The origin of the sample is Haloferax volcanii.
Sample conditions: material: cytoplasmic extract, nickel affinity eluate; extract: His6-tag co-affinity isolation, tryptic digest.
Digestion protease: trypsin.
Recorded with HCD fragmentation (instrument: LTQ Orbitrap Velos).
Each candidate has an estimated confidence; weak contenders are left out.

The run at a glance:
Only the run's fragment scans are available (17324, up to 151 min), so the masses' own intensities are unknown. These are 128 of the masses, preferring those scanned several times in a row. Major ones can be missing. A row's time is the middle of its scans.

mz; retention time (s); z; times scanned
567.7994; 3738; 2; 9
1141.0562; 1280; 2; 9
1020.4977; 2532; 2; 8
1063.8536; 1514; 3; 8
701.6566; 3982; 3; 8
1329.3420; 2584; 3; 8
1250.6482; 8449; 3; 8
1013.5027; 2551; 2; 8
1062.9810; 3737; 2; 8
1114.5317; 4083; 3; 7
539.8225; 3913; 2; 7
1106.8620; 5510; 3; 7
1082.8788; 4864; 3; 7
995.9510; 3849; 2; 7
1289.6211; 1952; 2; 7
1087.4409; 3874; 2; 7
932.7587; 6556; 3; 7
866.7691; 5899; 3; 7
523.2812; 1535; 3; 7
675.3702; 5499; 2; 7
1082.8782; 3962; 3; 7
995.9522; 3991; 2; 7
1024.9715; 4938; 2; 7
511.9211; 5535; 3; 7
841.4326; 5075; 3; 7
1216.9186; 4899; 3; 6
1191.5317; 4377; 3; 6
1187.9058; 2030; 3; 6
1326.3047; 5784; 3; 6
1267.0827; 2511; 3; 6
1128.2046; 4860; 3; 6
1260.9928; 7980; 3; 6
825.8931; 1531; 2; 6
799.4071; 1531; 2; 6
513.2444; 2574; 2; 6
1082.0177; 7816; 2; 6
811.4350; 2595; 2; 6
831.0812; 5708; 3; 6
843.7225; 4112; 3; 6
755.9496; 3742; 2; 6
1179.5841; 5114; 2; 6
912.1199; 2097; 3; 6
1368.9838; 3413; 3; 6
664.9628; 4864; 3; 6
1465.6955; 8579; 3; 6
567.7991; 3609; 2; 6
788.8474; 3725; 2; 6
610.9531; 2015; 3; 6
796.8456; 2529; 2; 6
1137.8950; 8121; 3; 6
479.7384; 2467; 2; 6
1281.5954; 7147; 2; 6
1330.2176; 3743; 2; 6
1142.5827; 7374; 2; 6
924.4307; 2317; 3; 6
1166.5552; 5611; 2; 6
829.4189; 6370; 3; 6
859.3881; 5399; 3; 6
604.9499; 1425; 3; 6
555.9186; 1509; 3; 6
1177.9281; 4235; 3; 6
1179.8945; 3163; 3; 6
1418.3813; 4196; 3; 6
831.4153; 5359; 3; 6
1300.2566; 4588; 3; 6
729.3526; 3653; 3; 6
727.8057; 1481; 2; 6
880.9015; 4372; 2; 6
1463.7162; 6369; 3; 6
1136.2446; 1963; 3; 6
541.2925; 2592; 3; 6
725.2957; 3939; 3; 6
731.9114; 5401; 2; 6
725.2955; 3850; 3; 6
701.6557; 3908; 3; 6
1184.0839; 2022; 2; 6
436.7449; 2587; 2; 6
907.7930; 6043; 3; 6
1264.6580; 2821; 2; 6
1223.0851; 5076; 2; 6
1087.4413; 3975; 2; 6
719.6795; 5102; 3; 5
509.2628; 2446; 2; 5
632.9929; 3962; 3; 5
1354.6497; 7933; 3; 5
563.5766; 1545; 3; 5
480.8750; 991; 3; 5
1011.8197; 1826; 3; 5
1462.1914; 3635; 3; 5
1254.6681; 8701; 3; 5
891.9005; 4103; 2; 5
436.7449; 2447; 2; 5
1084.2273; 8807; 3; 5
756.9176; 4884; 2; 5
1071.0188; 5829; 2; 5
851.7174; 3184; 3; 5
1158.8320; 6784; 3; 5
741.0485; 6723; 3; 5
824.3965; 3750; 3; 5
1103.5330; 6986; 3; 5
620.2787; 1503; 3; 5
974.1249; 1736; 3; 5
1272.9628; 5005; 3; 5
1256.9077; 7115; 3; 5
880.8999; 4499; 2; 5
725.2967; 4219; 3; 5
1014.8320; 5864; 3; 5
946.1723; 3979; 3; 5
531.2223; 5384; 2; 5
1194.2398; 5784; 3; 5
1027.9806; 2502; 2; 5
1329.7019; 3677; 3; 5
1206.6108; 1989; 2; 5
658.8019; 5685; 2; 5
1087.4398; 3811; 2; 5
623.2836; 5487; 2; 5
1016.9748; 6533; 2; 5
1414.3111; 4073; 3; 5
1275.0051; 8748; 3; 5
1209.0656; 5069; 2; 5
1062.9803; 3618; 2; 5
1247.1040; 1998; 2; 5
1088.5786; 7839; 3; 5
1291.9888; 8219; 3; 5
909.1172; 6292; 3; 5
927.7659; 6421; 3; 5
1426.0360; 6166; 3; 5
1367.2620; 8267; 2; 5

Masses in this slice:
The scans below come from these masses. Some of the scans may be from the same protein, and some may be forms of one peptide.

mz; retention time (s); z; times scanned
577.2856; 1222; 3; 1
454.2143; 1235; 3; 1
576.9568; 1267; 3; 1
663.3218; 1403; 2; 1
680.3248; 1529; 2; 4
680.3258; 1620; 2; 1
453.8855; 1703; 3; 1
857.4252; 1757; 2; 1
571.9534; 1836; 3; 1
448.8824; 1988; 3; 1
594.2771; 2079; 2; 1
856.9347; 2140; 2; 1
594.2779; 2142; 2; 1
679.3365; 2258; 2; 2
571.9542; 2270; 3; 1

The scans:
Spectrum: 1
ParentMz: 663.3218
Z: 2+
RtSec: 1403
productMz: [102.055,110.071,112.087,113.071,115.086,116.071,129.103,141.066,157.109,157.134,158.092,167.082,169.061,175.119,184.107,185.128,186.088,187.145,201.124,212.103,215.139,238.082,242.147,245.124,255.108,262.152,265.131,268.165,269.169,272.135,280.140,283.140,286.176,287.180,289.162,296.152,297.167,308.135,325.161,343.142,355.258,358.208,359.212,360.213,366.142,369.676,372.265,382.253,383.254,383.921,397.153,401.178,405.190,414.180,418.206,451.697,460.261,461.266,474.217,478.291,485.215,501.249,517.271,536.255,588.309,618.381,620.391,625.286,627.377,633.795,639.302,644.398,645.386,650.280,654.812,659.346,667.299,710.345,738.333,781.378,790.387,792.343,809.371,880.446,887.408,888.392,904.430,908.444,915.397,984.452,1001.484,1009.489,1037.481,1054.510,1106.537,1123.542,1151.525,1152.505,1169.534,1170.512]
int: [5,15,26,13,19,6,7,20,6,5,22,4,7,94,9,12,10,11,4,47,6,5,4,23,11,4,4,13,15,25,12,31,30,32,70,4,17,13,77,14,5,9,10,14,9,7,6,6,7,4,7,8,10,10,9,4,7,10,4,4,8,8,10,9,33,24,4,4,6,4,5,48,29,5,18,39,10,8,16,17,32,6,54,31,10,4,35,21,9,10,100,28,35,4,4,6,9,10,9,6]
Fragment ions:
y1 175.119
y2 289.162
y3 418.206
y4 517.271
y5 588.309
y6 659.346
y7 790.387
y8 904.430
y9 1001.484
y9 2+ 501.249
b2 169.061
b3 325.161
b5 536.255
b6 667.299
b7 738.333
b7 2+ 369.676
b8 809.371
b8 2+ 405.190
b9 908.444
b10 1037.481
b11 1151.525
y1-H2O 157.109
y1-NH3 158.092
y2-NH3 272.135
y3-NH3 401.178
y8-NH3 887.408
y9-NH3 984.452
b3-NH3 308.135
b8-NH3 792.343
a2 141.066
a3 297.167
a6 639.302
a7 710.345
a8 781.378
a9 880.446
a10 1009.489
prec-NH3 2+ 654.812
int(PN-CO) 184.107
int(PN) 212.103
int(PNM) 343.142
int(PNMA) 414.180
int(PNMAA) 485.215
Imm-E 102.055
Imm-R-NH3 112.087
Possible peptides:
1. D[-18.0106]ARPNMAAVENR - 85%
2. none of these - 15%

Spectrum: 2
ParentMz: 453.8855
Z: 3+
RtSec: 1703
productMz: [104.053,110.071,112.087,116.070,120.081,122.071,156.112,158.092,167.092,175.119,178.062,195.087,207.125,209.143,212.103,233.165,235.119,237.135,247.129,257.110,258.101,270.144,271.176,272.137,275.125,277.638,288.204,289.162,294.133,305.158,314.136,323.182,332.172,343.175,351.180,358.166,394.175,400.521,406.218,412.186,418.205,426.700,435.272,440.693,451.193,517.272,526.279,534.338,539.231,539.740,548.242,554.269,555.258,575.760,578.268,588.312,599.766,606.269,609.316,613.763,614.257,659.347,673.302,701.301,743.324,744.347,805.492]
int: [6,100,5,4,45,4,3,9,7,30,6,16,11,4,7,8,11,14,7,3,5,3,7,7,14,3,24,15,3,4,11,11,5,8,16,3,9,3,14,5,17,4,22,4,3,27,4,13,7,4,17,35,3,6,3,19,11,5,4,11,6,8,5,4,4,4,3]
Compared with scan 1, this peptide measures about 34.01 Da heavier. The peaks in common include that scan's y1, y2, y3, y4, y5 and y6. Moved by the same mass: that scan's b6 to 701.301.
Fragment ions:
y1 175.119
y2 289.162
y3 418.205
y4 517.272
y5 588.312
y6 659.347
b3 343.175
b5 554.269
b5 2+ 277.638
b6 701.301
y1-NH3 158.092
y2-NH3 272.137
b4-NH3 2+ 212.103
Imm-M 104.053
Imm-R-NH3 112.087
Possible peptides:
1. DARPNM[+15.9949]AAVENR - 99%

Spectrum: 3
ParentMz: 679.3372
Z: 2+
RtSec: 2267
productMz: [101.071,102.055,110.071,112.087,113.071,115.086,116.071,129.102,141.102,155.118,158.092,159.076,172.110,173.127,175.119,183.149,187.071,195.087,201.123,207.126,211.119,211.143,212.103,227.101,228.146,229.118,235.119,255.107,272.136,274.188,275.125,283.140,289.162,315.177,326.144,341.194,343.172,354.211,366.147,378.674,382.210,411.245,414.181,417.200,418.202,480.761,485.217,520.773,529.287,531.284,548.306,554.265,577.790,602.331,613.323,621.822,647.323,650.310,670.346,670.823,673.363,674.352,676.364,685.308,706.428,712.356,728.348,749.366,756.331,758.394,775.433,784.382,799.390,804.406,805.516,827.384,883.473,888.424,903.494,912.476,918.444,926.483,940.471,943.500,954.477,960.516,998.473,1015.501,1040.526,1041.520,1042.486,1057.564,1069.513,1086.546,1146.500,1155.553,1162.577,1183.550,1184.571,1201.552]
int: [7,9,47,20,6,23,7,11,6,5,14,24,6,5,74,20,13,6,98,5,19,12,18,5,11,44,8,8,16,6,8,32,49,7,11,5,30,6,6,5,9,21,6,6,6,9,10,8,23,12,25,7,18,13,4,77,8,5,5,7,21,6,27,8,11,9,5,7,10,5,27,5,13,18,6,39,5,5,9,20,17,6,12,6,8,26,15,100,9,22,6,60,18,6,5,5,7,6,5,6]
Fragment ions: -
Possible peptides: not identified

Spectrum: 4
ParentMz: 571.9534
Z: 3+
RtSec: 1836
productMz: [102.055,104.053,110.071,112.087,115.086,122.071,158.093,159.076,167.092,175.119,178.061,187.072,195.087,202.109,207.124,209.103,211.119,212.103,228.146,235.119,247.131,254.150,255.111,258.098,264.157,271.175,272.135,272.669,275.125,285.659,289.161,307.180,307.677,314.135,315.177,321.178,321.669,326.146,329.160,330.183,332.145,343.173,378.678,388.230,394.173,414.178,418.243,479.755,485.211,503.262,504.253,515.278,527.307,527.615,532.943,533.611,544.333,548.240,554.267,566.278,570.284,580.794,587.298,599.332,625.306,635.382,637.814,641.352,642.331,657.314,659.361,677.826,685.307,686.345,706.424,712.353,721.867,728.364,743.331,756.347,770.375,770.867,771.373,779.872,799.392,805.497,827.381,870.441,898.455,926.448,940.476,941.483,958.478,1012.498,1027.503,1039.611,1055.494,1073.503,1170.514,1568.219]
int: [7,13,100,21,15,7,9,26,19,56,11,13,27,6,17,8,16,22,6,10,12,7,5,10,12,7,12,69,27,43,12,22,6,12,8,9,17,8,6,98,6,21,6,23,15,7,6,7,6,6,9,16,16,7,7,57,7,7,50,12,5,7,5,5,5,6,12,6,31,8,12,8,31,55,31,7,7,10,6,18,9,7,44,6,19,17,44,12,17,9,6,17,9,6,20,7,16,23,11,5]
Compared with scan 2, the neutral mass is about 354.20 Da heavier. Shared peaks include scan 2's b3, b5, y1 and y2. Shifted by that mass: scan 2's b6 to 1055.494 (b10 here).
Fragment ions:
y1 175.119
y2 289.161
y3 388.230
y4 544.333
y4 2+ 272.669
y5 659.361
y5 2+ 330.183
y8 2+ 479.755
y9 2+ 515.278
y10 2+ 580.794
y11 2+ 637.814
y12 2+ 686.345
y14 3+ 533.611
b2 187.072
b3 343.173
b5 554.267
b6 685.307
b7 756.347
b7 2+ 378.678
b8 827.381
b9 926.448
b10 1055.494
b11 1170.514
b14 2+ 770.375
y1-NH3 158.093
y2-NH3 272.135
y4-NH3 527.307
y4-NH3 2+ 264.157
y5-NH3 642.331
y5-NH3 2+ 321.669
y6-NH3 771.373
y7-NH3 870.441
y8-NH3 941.483
y12-NH3 2+ 677.826
b3-NH3 326.146
b4-NH3 2+ 212.103
a2 159.076
a3 315.177
a6 657.314
a8 799.392
a9 898.455
a10 1027.503
prec-NH3 3+ 566.278
int(AR) 228.146
int(PNMA) 414.178
Imm-E 102.055
Imm-M 104.053
Imm-R-NH3 112.087
Possible peptides:
1. DARPNMAAVEN[+0.9840]RVNR - 99%

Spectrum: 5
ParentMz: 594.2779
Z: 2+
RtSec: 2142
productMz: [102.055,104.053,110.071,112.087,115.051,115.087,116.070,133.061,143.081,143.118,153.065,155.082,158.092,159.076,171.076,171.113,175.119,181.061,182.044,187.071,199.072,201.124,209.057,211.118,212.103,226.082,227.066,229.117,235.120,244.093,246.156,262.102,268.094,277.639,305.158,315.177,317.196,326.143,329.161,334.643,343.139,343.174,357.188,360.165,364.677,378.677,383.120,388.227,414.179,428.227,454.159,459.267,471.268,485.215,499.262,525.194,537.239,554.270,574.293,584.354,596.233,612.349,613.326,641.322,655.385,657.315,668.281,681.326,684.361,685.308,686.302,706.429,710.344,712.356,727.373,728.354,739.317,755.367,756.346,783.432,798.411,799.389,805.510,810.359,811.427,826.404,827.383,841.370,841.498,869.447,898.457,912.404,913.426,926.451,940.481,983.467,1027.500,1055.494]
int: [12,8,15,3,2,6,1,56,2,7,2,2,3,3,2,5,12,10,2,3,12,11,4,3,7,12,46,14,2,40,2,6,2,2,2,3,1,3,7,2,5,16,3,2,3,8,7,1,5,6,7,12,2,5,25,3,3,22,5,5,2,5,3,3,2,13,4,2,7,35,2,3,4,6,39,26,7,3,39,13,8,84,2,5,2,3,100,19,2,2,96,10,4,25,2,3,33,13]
Compared with scan 2, the neutral mass is about 172.09 Da lighter. Recurring here: scan 2's b3, b5 and b5 2+.
Fragment ions:
y1 133.061
y2 262.102
b2 187.071
b3 343.174
b5 554.270
b5 2+ 277.639
b6 685.308
b7 756.346
b7 2+ 378.677
b8 827.383
b9 926.451
b10 1055.494
y1-H2O 115.051
y2-H2O 244.093
y9-H2O 983.467
b3-NH3 326.143
b5-NH3 537.239
b6-NH3 668.281
b6-NH3 2+ 334.643
b7-NH3 739.317
b8-NH3 810.359
a2 159.076
a3 315.177
a6 657.315
a7 728.354
a8 799.389
a9 898.457
a10 1027.500
int(PNMA) 414.179
int(PNMAA) 485.215
Imm-E 102.055
Imm-M 104.053
Imm-R-NH3 112.087
Possible peptides:
1. DARPNMAAVEN - 99%

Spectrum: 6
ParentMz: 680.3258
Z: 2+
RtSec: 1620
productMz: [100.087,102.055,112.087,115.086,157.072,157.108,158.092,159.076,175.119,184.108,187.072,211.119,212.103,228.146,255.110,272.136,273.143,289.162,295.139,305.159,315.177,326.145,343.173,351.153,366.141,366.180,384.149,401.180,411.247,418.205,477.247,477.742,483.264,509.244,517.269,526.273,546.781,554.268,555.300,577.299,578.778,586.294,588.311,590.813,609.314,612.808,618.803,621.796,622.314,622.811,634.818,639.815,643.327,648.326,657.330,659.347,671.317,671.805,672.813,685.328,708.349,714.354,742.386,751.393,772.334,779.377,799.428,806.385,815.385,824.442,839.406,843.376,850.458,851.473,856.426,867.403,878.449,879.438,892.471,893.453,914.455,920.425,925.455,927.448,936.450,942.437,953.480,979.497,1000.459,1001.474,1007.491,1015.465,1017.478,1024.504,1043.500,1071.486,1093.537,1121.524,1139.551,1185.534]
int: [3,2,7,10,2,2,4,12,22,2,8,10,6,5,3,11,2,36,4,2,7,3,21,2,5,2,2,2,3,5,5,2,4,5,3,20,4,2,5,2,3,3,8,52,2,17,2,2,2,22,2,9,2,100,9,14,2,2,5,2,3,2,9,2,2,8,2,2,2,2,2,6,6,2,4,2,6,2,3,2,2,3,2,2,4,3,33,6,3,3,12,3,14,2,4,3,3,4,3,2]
Same neutral mass as scan 2, at another charge. Shared peaks include scan 2's b3, b5, y1, y2, y3, y4, y5 and y6.
Fragment ions:
y1 175.119
y2 289.162
y3 418.205
y4 517.269
y5 588.311
y6 659.347
y7 806.385
y8 920.425
y9 1017.478
y9 2+ 509.244
y11 2+ 622.811
b2 187.072
b3 343.173
b5 554.268
b6 2+ 351.153
b7 772.334
b8 843.376
b9 942.437
b10 1071.486
b11 1185.534
y1-H2O 157.108
y1-NH3 158.092
y2-NH3 272.136
y3-NH3 401.180
y7-CH4SO 742.386
y8-CH4SO 856.426
y9-CH4SO 953.480
y9-NH3 1000.459
y9-CH4SO 2+ 477.247
y10-NH3 2+ 578.778
y11-CH4SO 2+ 590.813
b3-NH3 326.145
b8-CH4SO 779.377
b9-CH4SO 878.449
b10-CH4SO 1007.491
a2 159.076
a3 315.177
a5 526.273
a8 815.385
a9 914.455
a10 1043.500
prec-CH4SO 2+ 648.326
prec-H2O 2+ 671.317
prec-NH3 2+ 671.805
Imm-E 102.055
Imm-R-NH3 112.087
Possible peptides:
1. DARPNM[+15.9949]AAVENR - 99%

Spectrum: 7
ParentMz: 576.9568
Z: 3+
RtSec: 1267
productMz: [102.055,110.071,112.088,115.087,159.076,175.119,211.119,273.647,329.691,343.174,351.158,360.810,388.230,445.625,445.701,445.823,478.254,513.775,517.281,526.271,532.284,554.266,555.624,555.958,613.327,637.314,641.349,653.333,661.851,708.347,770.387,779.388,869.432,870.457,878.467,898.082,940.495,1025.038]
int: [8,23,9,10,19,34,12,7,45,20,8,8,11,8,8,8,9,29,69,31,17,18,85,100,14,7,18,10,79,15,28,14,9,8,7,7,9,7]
Against scan 6, the neutral mass is about 369.21 Da heavier. Shared peaks include that scan's b3, b5, b6 2+ and y1.
Fragment ions:
y1 175.119
y3 388.230
y5 2+ 329.691
b3 343.174
b5 554.266
b6 2+ 351.158
y5-NH3 641.349
y6-NH3 770.387
y8-NH3 940.495
b7-CH4SO 708.347
a2 159.076
a5 526.271
prec-CH4SO 3+ 555.624
Imm-E 102.055
Imm-R-NH3 112.088
prec-CH4SO 3+ isotope 555.958
Possible peptides:
1. DARPNM[+15.9949]AAVENRVNR - 90%

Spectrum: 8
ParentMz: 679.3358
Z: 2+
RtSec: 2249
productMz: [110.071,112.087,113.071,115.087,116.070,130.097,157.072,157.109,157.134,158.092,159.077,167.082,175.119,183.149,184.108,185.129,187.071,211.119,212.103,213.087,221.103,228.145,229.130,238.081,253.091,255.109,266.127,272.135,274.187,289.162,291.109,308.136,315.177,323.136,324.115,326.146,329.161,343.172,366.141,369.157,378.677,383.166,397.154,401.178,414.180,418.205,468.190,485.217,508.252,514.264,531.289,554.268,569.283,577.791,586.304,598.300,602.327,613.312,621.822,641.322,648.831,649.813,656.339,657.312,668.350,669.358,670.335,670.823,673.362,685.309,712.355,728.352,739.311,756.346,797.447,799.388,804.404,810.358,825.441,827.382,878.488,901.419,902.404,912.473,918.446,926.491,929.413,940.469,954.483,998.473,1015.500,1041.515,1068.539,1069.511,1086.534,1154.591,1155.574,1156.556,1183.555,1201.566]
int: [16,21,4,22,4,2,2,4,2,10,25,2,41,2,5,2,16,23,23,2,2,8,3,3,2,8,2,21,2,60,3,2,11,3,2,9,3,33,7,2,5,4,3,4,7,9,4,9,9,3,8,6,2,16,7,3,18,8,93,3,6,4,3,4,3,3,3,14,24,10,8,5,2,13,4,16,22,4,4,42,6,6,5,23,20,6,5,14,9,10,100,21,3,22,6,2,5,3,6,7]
Fragment ions: -
Possible peptides: unassigned

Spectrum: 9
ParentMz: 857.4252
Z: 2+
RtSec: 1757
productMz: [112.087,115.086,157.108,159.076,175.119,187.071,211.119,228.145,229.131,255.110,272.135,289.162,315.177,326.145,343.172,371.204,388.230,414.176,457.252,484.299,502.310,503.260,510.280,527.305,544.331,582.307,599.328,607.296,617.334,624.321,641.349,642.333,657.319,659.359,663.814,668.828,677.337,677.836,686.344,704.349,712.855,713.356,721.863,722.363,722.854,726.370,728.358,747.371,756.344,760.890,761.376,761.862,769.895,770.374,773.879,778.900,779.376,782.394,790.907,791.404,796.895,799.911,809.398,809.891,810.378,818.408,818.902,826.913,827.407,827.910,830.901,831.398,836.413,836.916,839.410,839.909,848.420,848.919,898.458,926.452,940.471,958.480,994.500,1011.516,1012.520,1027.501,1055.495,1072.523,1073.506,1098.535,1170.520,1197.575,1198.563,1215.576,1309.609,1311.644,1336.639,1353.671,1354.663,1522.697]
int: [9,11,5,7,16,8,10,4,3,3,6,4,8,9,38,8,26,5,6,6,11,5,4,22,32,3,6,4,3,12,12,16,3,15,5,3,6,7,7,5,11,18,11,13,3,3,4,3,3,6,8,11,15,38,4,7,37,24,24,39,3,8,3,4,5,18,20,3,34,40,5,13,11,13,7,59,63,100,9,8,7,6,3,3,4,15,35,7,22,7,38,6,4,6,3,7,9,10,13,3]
The same neutral mass as scan 4, at another charge. Recurring here: that scan's b11, b14 2+, y1, y2, y3, y4, y5 and y12 2+.
Fragment ions:
y1 175.119
y2 289.162
y3 388.230
y4 544.331
y5 659.359
y12 2+ 686.344
y14 2+ 799.911
b2 187.071
b3 343.172
b7 756.344
b9 926.452
b10 1055.495
b11 1170.520
b12 2+ 663.814
b14 2+ 770.374
y1-H2O 157.108
y2-NH3 272.135
y3-NH3 371.204
y4-NH3 527.305
y5-NH3 642.333
y9-NH3 1012.520
y12-H2O 1353.671
y12-NH3 1354.663
y12-H2O 2+ 677.337
y12-NH3 2+ 677.836
y14-H2O 2+ 790.907
y14-NH3 2+ 791.404
b3-NH3 326.145
b13-H2O 2+ 704.349
b14-NH3 1522.697
b14-NH3 2+ 761.862
a2 159.076
a3 315.177
a9 898.458
a10 1027.501
prec-H2O 2+ 848.420
prec-NH3 2+ 848.919
int(AR) 228.145
Imm-R-NH3 112.087
Possible peptides:
1. DARPNMAAVEN[+0.9840]RVNR - 99%

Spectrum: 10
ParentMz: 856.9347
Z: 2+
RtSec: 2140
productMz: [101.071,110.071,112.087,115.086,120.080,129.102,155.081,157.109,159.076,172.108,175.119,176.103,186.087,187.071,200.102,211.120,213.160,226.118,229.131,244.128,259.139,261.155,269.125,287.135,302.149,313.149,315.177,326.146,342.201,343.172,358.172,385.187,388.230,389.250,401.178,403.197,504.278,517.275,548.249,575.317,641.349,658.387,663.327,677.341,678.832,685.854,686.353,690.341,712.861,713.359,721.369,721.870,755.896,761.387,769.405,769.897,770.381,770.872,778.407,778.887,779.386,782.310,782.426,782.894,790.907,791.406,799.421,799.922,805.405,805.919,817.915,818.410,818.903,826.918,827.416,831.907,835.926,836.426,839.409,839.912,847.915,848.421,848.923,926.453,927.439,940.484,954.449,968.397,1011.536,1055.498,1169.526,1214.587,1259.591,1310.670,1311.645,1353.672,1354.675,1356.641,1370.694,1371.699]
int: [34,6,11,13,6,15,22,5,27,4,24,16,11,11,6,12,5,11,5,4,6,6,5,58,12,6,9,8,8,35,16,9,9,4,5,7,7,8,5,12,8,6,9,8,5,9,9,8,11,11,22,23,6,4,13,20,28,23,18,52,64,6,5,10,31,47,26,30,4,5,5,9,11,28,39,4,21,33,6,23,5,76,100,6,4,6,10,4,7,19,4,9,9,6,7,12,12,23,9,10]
Against scan 9, this peptide measures about 0.98 Da lighter. Shared peaks include that scan's b2, b3, b9, b10, y1 and y3. Shifted by that mass, divided by the ion's charge: scan 9's b11 to 1169.526, b12 2+ to 663.327, y12 2+ to 685.854, y14 2+ to 799.421.
Fragment ions:
y1 175.119
y3 388.230
y12 1370.694
y12 2+ 685.854
y14 2+ 799.421
b2 187.071
b3 343.172
b9 926.453
b10 1055.498
b11 1169.526
b12 2+ 663.327
b13 2+ 712.861
y1-H2O 157.109
y5-NH3 641.349
y6-H2O 769.405
y6-NH3 770.381
y9-NH3 1011.536
y12-NH3 1353.672
y12-NH3 2+ 677.341
y14-NH3 2+ 790.907
b3-NH3 326.146
a2 159.076
a3 315.177
prec-NH3 2+ 848.421
Imm-R-NH3 112.087
y12 2+ isotope 686.353
b13 2+ isotope 713.359
y14-NH3 2+ isotope 791.406
y14 2+ isotope 799.922
prec-NH3 2+ isotope 848.923
y12-NH3 isotope 1354.675
y12 isotope 1371.699
Possible peptides:
1. DARPNMAAVENRVNR - 99%

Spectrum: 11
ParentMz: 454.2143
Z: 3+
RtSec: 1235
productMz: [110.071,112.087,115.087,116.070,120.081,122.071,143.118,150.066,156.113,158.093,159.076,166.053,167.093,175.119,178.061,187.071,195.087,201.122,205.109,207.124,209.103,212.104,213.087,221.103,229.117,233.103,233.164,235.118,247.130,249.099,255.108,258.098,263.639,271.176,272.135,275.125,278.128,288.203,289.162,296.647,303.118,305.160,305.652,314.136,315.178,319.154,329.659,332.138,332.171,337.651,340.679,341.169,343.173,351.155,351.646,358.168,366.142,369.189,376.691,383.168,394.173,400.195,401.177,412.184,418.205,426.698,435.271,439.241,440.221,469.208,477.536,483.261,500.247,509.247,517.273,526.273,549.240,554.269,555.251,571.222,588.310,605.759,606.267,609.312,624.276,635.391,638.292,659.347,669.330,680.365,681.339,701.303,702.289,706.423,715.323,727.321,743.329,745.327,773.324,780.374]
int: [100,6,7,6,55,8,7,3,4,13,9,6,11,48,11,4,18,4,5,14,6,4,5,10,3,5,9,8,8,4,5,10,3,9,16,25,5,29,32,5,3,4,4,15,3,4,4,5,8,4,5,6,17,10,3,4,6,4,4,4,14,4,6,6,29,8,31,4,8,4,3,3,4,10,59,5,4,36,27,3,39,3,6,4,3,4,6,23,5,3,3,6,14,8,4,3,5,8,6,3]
Compared with scan 6, the neutral mass is about 0.98 Da heavier. Shared peaks include that scan's b2, b3, y1, y2, y3, y4, y5 and y6. Moved by the same mass, divided by the ion's charge: that scan's b5 to 555.251, b6 2+ to 351.646, b7 to 773.324.
Fragment ions:
y1 175.119
y2 289.162
y3 418.205
y4 517.273
y5 588.310
y6 659.347
b2 187.071
b3 343.173
b4 440.221
b5 555.251
b5 2+ 278.128
b6 702.289
b6 2+ 351.646
b7 773.324
y1-NH3 158.093
y2-NH3 272.135
y3-H2O 400.195
y3-NH3 401.177
y4-NH3 500.247
b4-NH3 2+ 212.104
b6-CH4SO 638.292
a2 159.076
a3 315.178
a7 745.327
int(RPN[+0.9840]) 369.189
Imm-R-NH3 112.087
Possible peptides:
1. DARPN[+0.9840]M[+15.9949]AAVENR - 98%

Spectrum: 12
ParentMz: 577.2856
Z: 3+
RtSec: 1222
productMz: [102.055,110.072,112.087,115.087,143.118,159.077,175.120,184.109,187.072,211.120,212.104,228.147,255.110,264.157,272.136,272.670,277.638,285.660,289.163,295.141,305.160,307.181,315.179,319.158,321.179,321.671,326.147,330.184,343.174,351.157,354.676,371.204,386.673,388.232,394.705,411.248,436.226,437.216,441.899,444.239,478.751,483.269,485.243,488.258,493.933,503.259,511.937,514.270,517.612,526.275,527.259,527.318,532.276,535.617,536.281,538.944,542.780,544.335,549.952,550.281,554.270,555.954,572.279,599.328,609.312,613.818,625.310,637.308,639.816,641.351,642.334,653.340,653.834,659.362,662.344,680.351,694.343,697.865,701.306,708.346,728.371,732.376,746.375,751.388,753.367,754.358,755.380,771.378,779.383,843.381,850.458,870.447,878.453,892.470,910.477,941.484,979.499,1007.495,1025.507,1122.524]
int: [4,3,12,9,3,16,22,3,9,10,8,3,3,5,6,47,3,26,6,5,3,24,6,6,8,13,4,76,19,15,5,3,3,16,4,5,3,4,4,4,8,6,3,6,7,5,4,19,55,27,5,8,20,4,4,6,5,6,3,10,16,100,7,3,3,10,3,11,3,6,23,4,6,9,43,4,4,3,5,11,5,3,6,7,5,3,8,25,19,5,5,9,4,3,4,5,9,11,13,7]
Against scan 7, this peptide measures about 0.99 Da heavier. The peaks in common include scan 7's b3, b5, b6 2+, y1 and y3. Shifted by that mass, divided by the ion's charge: scan 7's y5 2+ to 330.184.
Fragment ions:
y1 175.120
y2 289.163
y3 388.232
y4 544.335
y4 2+ 272.670
y5 659.362
y5 2+ 330.184
y6 2+ 394.705
y7 2+ 444.239
y12 2+ 694.343
y14 3+ 538.944
b2 187.072
b3 343.174
b5 554.270
b5 2+ 277.638
b6 701.306
b6 2+ 351.157
b7 2+ 386.673
b8 843.381
y2-NH3 272.136
y3-NH3 371.204
y4-NH3 2+ 264.157
y5-NH3 642.334
y5-NH3 2+ 321.671
y6-NH3 771.378
y7-NH3 870.447
y8-NH3 941.484
y11-NH3 2+ 637.308
y12-CH4SO 2+ 662.344
b3-NH3 326.147
b4-NH3 2+ 212.104
b7-CH4SO 708.346
b8-CH4SO 779.383
b9-CH4SO 878.453
b10-CH4SO 1007.495
b11-CH4SO 1122.524
a2 159.077
a3 315.179
a5 526.275
prec-CH4SO 3+ 555.954
Imm-E 102.055
Imm-R-NH3 112.087
Possible peptides:
1. DARPNM[+15.9949]AAVEN[+0.9840]RVNR - 99%

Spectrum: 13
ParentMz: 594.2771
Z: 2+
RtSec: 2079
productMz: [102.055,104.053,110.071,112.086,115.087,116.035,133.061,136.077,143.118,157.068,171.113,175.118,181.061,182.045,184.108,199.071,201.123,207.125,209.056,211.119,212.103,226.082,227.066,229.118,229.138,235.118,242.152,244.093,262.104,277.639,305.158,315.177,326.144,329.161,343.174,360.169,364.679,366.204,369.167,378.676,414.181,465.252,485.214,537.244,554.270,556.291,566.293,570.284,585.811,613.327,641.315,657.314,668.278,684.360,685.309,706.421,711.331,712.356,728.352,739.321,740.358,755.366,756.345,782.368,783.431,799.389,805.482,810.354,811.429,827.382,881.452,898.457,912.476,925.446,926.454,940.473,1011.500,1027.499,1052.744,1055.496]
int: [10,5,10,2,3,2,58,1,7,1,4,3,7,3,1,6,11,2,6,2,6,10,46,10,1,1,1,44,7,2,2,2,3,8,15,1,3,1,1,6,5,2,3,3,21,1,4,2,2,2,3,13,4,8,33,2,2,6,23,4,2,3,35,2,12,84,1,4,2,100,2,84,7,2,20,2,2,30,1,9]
Same precursor as scan 5. Shared peaks include that scan's b6, b7, b7 2+, b8, b9, b10, y1 and y2.
Fragment ions:
y1 133.061
y2 262.104
b3 343.174
b5 554.270
b5 2+ 277.639
b6 685.309
b7 756.345
b7 2+ 378.676
b8 827.382
b9 926.454
b10 1055.496
y1-NH3 116.035
y2-H2O 244.093
b3-NH3 326.144
b5-NH3 537.244
b6-NH3 668.278
b7-NH3 739.321
b8-NH3 810.354
a3 315.177
a6 657.314
a7 728.352
a8 799.389
a9 898.457
a10 1027.499
int(AV-CO) 143.118
int(AV) 171.113
int(PN-CO) 184.108
int(VE-CO) 201.123
int(PN) 212.103
int(VE) 229.118
int(AAV) 242.152
int(PNMA) 414.181
Imm-E 102.055
Imm-M 104.053
Imm-R-NH3 112.086
Possible peptides:
1. DARPNMAAVEN - 99%

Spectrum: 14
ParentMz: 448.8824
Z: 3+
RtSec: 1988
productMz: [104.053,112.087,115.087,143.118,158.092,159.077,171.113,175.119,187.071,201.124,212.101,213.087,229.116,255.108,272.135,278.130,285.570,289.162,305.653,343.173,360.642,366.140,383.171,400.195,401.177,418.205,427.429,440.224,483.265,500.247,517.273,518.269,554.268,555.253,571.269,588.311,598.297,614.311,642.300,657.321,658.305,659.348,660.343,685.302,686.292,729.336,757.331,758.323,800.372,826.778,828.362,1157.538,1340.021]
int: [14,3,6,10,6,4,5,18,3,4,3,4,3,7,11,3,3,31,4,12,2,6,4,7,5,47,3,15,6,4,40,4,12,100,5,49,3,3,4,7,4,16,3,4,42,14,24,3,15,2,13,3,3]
Compared with scan 11, this peptide measures about 16.00 Da lighter. The peaks in common include scan 11's b5, b5 2+, y1, y2, y3, y4, y5 and y6. Moved by the same mass: that scan's b6 to 686.292, b7 to 757.331.
Fragment ions:
y1 175.119
y2 289.162
y3 418.205
y4 517.273
y5 588.311
y6 659.348
b2 187.071
b3 343.173
b4 440.224
b5 555.253
b5 2+ 278.130
b6 686.292
b7 757.331
b8 828.362
y1-NH3 158.092
y2-NH3 272.135
y3-H2O 400.195
y3-NH3 401.177
y4-NH3 500.247
y10-NH3 2+ 571.269
b4-NH3 2+ 212.101
a2 159.077
a7 729.336
a8 800.372
int(AV-CO) 143.118
int(AV) 171.113
int(VE-CO) 201.124
int(PN[+0.9840]) 213.087
int(VE) 229.116
Imm-M 104.053
Imm-R-NH3 112.087
Possible peptides:
1. DARPN[+0.9840]MAAVENR - 98%

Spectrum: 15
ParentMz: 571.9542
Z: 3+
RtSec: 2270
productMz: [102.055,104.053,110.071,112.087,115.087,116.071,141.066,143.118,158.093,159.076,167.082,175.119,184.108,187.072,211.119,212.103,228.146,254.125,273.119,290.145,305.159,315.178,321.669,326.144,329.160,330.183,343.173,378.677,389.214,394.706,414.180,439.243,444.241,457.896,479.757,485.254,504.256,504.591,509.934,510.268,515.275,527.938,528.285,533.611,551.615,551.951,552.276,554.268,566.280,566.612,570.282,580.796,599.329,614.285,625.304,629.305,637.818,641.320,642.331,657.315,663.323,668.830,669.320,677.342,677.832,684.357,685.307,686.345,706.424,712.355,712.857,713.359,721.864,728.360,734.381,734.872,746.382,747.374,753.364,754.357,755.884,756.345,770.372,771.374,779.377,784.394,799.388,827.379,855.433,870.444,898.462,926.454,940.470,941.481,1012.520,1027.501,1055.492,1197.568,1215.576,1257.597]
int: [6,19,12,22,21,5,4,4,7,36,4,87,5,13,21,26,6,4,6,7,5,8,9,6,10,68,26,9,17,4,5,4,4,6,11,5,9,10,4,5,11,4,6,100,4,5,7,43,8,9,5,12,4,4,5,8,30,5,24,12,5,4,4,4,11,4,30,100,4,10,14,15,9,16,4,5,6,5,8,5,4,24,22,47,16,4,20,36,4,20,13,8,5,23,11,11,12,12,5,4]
The same precursor as scan 4, but 7 min later. A modification may sit on another residue here, which would move the fragments between the two sites. Shared peaks include that scan's y1, y5 2+, y8 2+, y9 2+, y10 2+, y11 2+, y12 2+ and y14 3+.
Fragment ions:
y1 175.119
y2 290.145
y3 389.214
y5 2+ 330.183
y6 2+ 394.706
y7 2+ 444.241
y8 2+ 479.757
y9 2+ 515.275
y10 2+ 580.796
y11 2+ 637.818
y12 2+ 686.345
y12 3+ 457.896
y13 3+ 509.934
y14 3+ 533.611
b2 187.072
b3 343.173
b5 554.268
b6 685.307
b7 756.345
b7 2+ 378.677
b8 827.379
b9 926.454
b10 1055.492
b12 2+ 663.323
b13 2+ 712.857
b14 2+ 770.372
y1-NH3 158.093
y2-NH3 273.119
y4-NH3 528.285
y5-NH3 642.331
y5-NH3 2+ 321.669
y6-NH3 771.374
y7-NH3 870.444
y8-NH3 941.481
y9-NH3 1012.520
y11-NH3 1257.597
y11-NH3 2+ 629.305
y12-H2O 2+ 677.342
y12-NH3 2+ 677.832
y13-NH3 2+ 755.884
b3-NH3 326.144
b4-NH3 2+ 212.103
a2 159.076
a3 315.178
a6 657.315
a8 799.388
a9 898.462
a10 1027.501
prec-NH3 3+ 566.280
int(AR) 228.146
int(PNMA) 414.180
int(ARPN) 439.243
Imm-E 102.055
Imm-M 104.053
Imm-R-NH3 112.087
y13 3+ isotope 510.268
prec-NH3 3+ isotope 566.612
b13 2+ isotope 713.359
Possible peptides:
1. DARPNMAAVENRVN[+0.9840]R - 99%

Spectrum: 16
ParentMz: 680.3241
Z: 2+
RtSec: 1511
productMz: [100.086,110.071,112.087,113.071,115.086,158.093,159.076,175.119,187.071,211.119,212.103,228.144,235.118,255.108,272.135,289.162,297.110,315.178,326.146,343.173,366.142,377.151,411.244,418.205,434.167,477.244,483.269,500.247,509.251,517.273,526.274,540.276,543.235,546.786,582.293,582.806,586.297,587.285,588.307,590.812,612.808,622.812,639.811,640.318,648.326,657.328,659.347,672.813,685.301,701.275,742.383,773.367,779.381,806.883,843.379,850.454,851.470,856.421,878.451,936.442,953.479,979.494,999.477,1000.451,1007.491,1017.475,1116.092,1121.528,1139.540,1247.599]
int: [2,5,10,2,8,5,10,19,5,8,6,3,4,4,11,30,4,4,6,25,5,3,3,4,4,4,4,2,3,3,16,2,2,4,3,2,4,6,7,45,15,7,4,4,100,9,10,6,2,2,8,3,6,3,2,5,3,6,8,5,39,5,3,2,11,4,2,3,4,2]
Same neutral mass as scan 2, in a different charge state, but 3 min earlier. The peaks in common include that scan's b3, y1, y2, y3, y4, y5 and y6.
Fragment ions:
y1 175.119
y2 289.162
y3 418.205
y4 517.273
y5 588.307
y6 659.347
y9 1017.475
y11 2+ 622.812
b2 187.071
b3 343.173
b8 843.379
y1-NH3 158.093
y2-NH3 272.135
y4-NH3 500.247
y7-CH4SO 742.383
y9-CH4SO 953.479
y9-H2O 999.477
y9-NH3 1000.451
y11-CH4SO 2+ 590.812
b3-NH3 326.146
b8-CH4SO 779.381
b9-CH4SO 878.451
b10-CH4SO 1007.491
b11-CH4SO 1121.528
a2 159.076
a3 315.178
prec-CH4SO 2+ 648.326
Imm-R-NH3 112.087
Possible peptides:
1. DARPNM[+15.9949]AAVENR - 99%

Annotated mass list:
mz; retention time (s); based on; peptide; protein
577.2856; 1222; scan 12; DARPNM[+15.9949]AAVEN[+0.9840]RVNR; NUDIX domain-containing protein (A0A8T5C3S2)
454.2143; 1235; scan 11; DARPN[+0.9840]M[+15.9949]AAVENR; NUDIX domain-containing protein (A0A8T5C3S2)
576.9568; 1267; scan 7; DARPNM[+15.9949]AAVENRVNR; NUDIX domain-containing protein (A0A8T5C3S2)
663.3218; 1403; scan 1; D[-18.0106]ARPNMAAVENR; NUDIX domain-containing protein (A0A8T5C3S2)
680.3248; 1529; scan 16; DARPNM[+15.9949]AAVENR; NUDIX domain-containing protein (A0A8T5C3S2)
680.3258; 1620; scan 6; DARPNM[+15.9949]AAVENR; NUDIX domain-containing protein (A0A8T5C3S2)
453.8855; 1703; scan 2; DARPNM[+15.9949]AAVENR; NUDIX domain-containing protein (A0A8T5C3S2)
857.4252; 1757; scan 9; DARPNMAAVEN[+0.9840]RVNR; NUDIX domain-containing protein (A0A8T5C3S2)
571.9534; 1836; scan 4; DARPNMAAVEN[+0.9840]RVNR; NUDIX domain-containing protein (A0A8T5C3S2)
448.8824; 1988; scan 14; DARPN[+0.9840]MAAVENR; NUDIX domain-containing protein (A0A8T5C3S2)
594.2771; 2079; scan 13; DARPNMAAVEN; NUDIX domain-containing protein (A0A8T5C3S2)
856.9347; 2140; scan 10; DARPNMAAVENRVNR; NUDIX domain-containing protein (A0A8T5C3S2)
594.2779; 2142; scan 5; DARPNMAAVEN; NUDIX domain-containing protein (A0A8T5C3S2)
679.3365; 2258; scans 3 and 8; unassigned; -
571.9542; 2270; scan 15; DARPNMAAVENRVN[+0.9840]R; NUDIX domain-containing protein (A0A8T5C3S2)

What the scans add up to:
- Scans 1, 2, 4, 5, 6, 7, 9, 10, 11, 12, 13, 14, 15 and 16: 3 peptides of NUDIX domain-containing protein (JK351_12485, A0A8T5C3S2). These scans cover residues 177-191 of its 413 residues.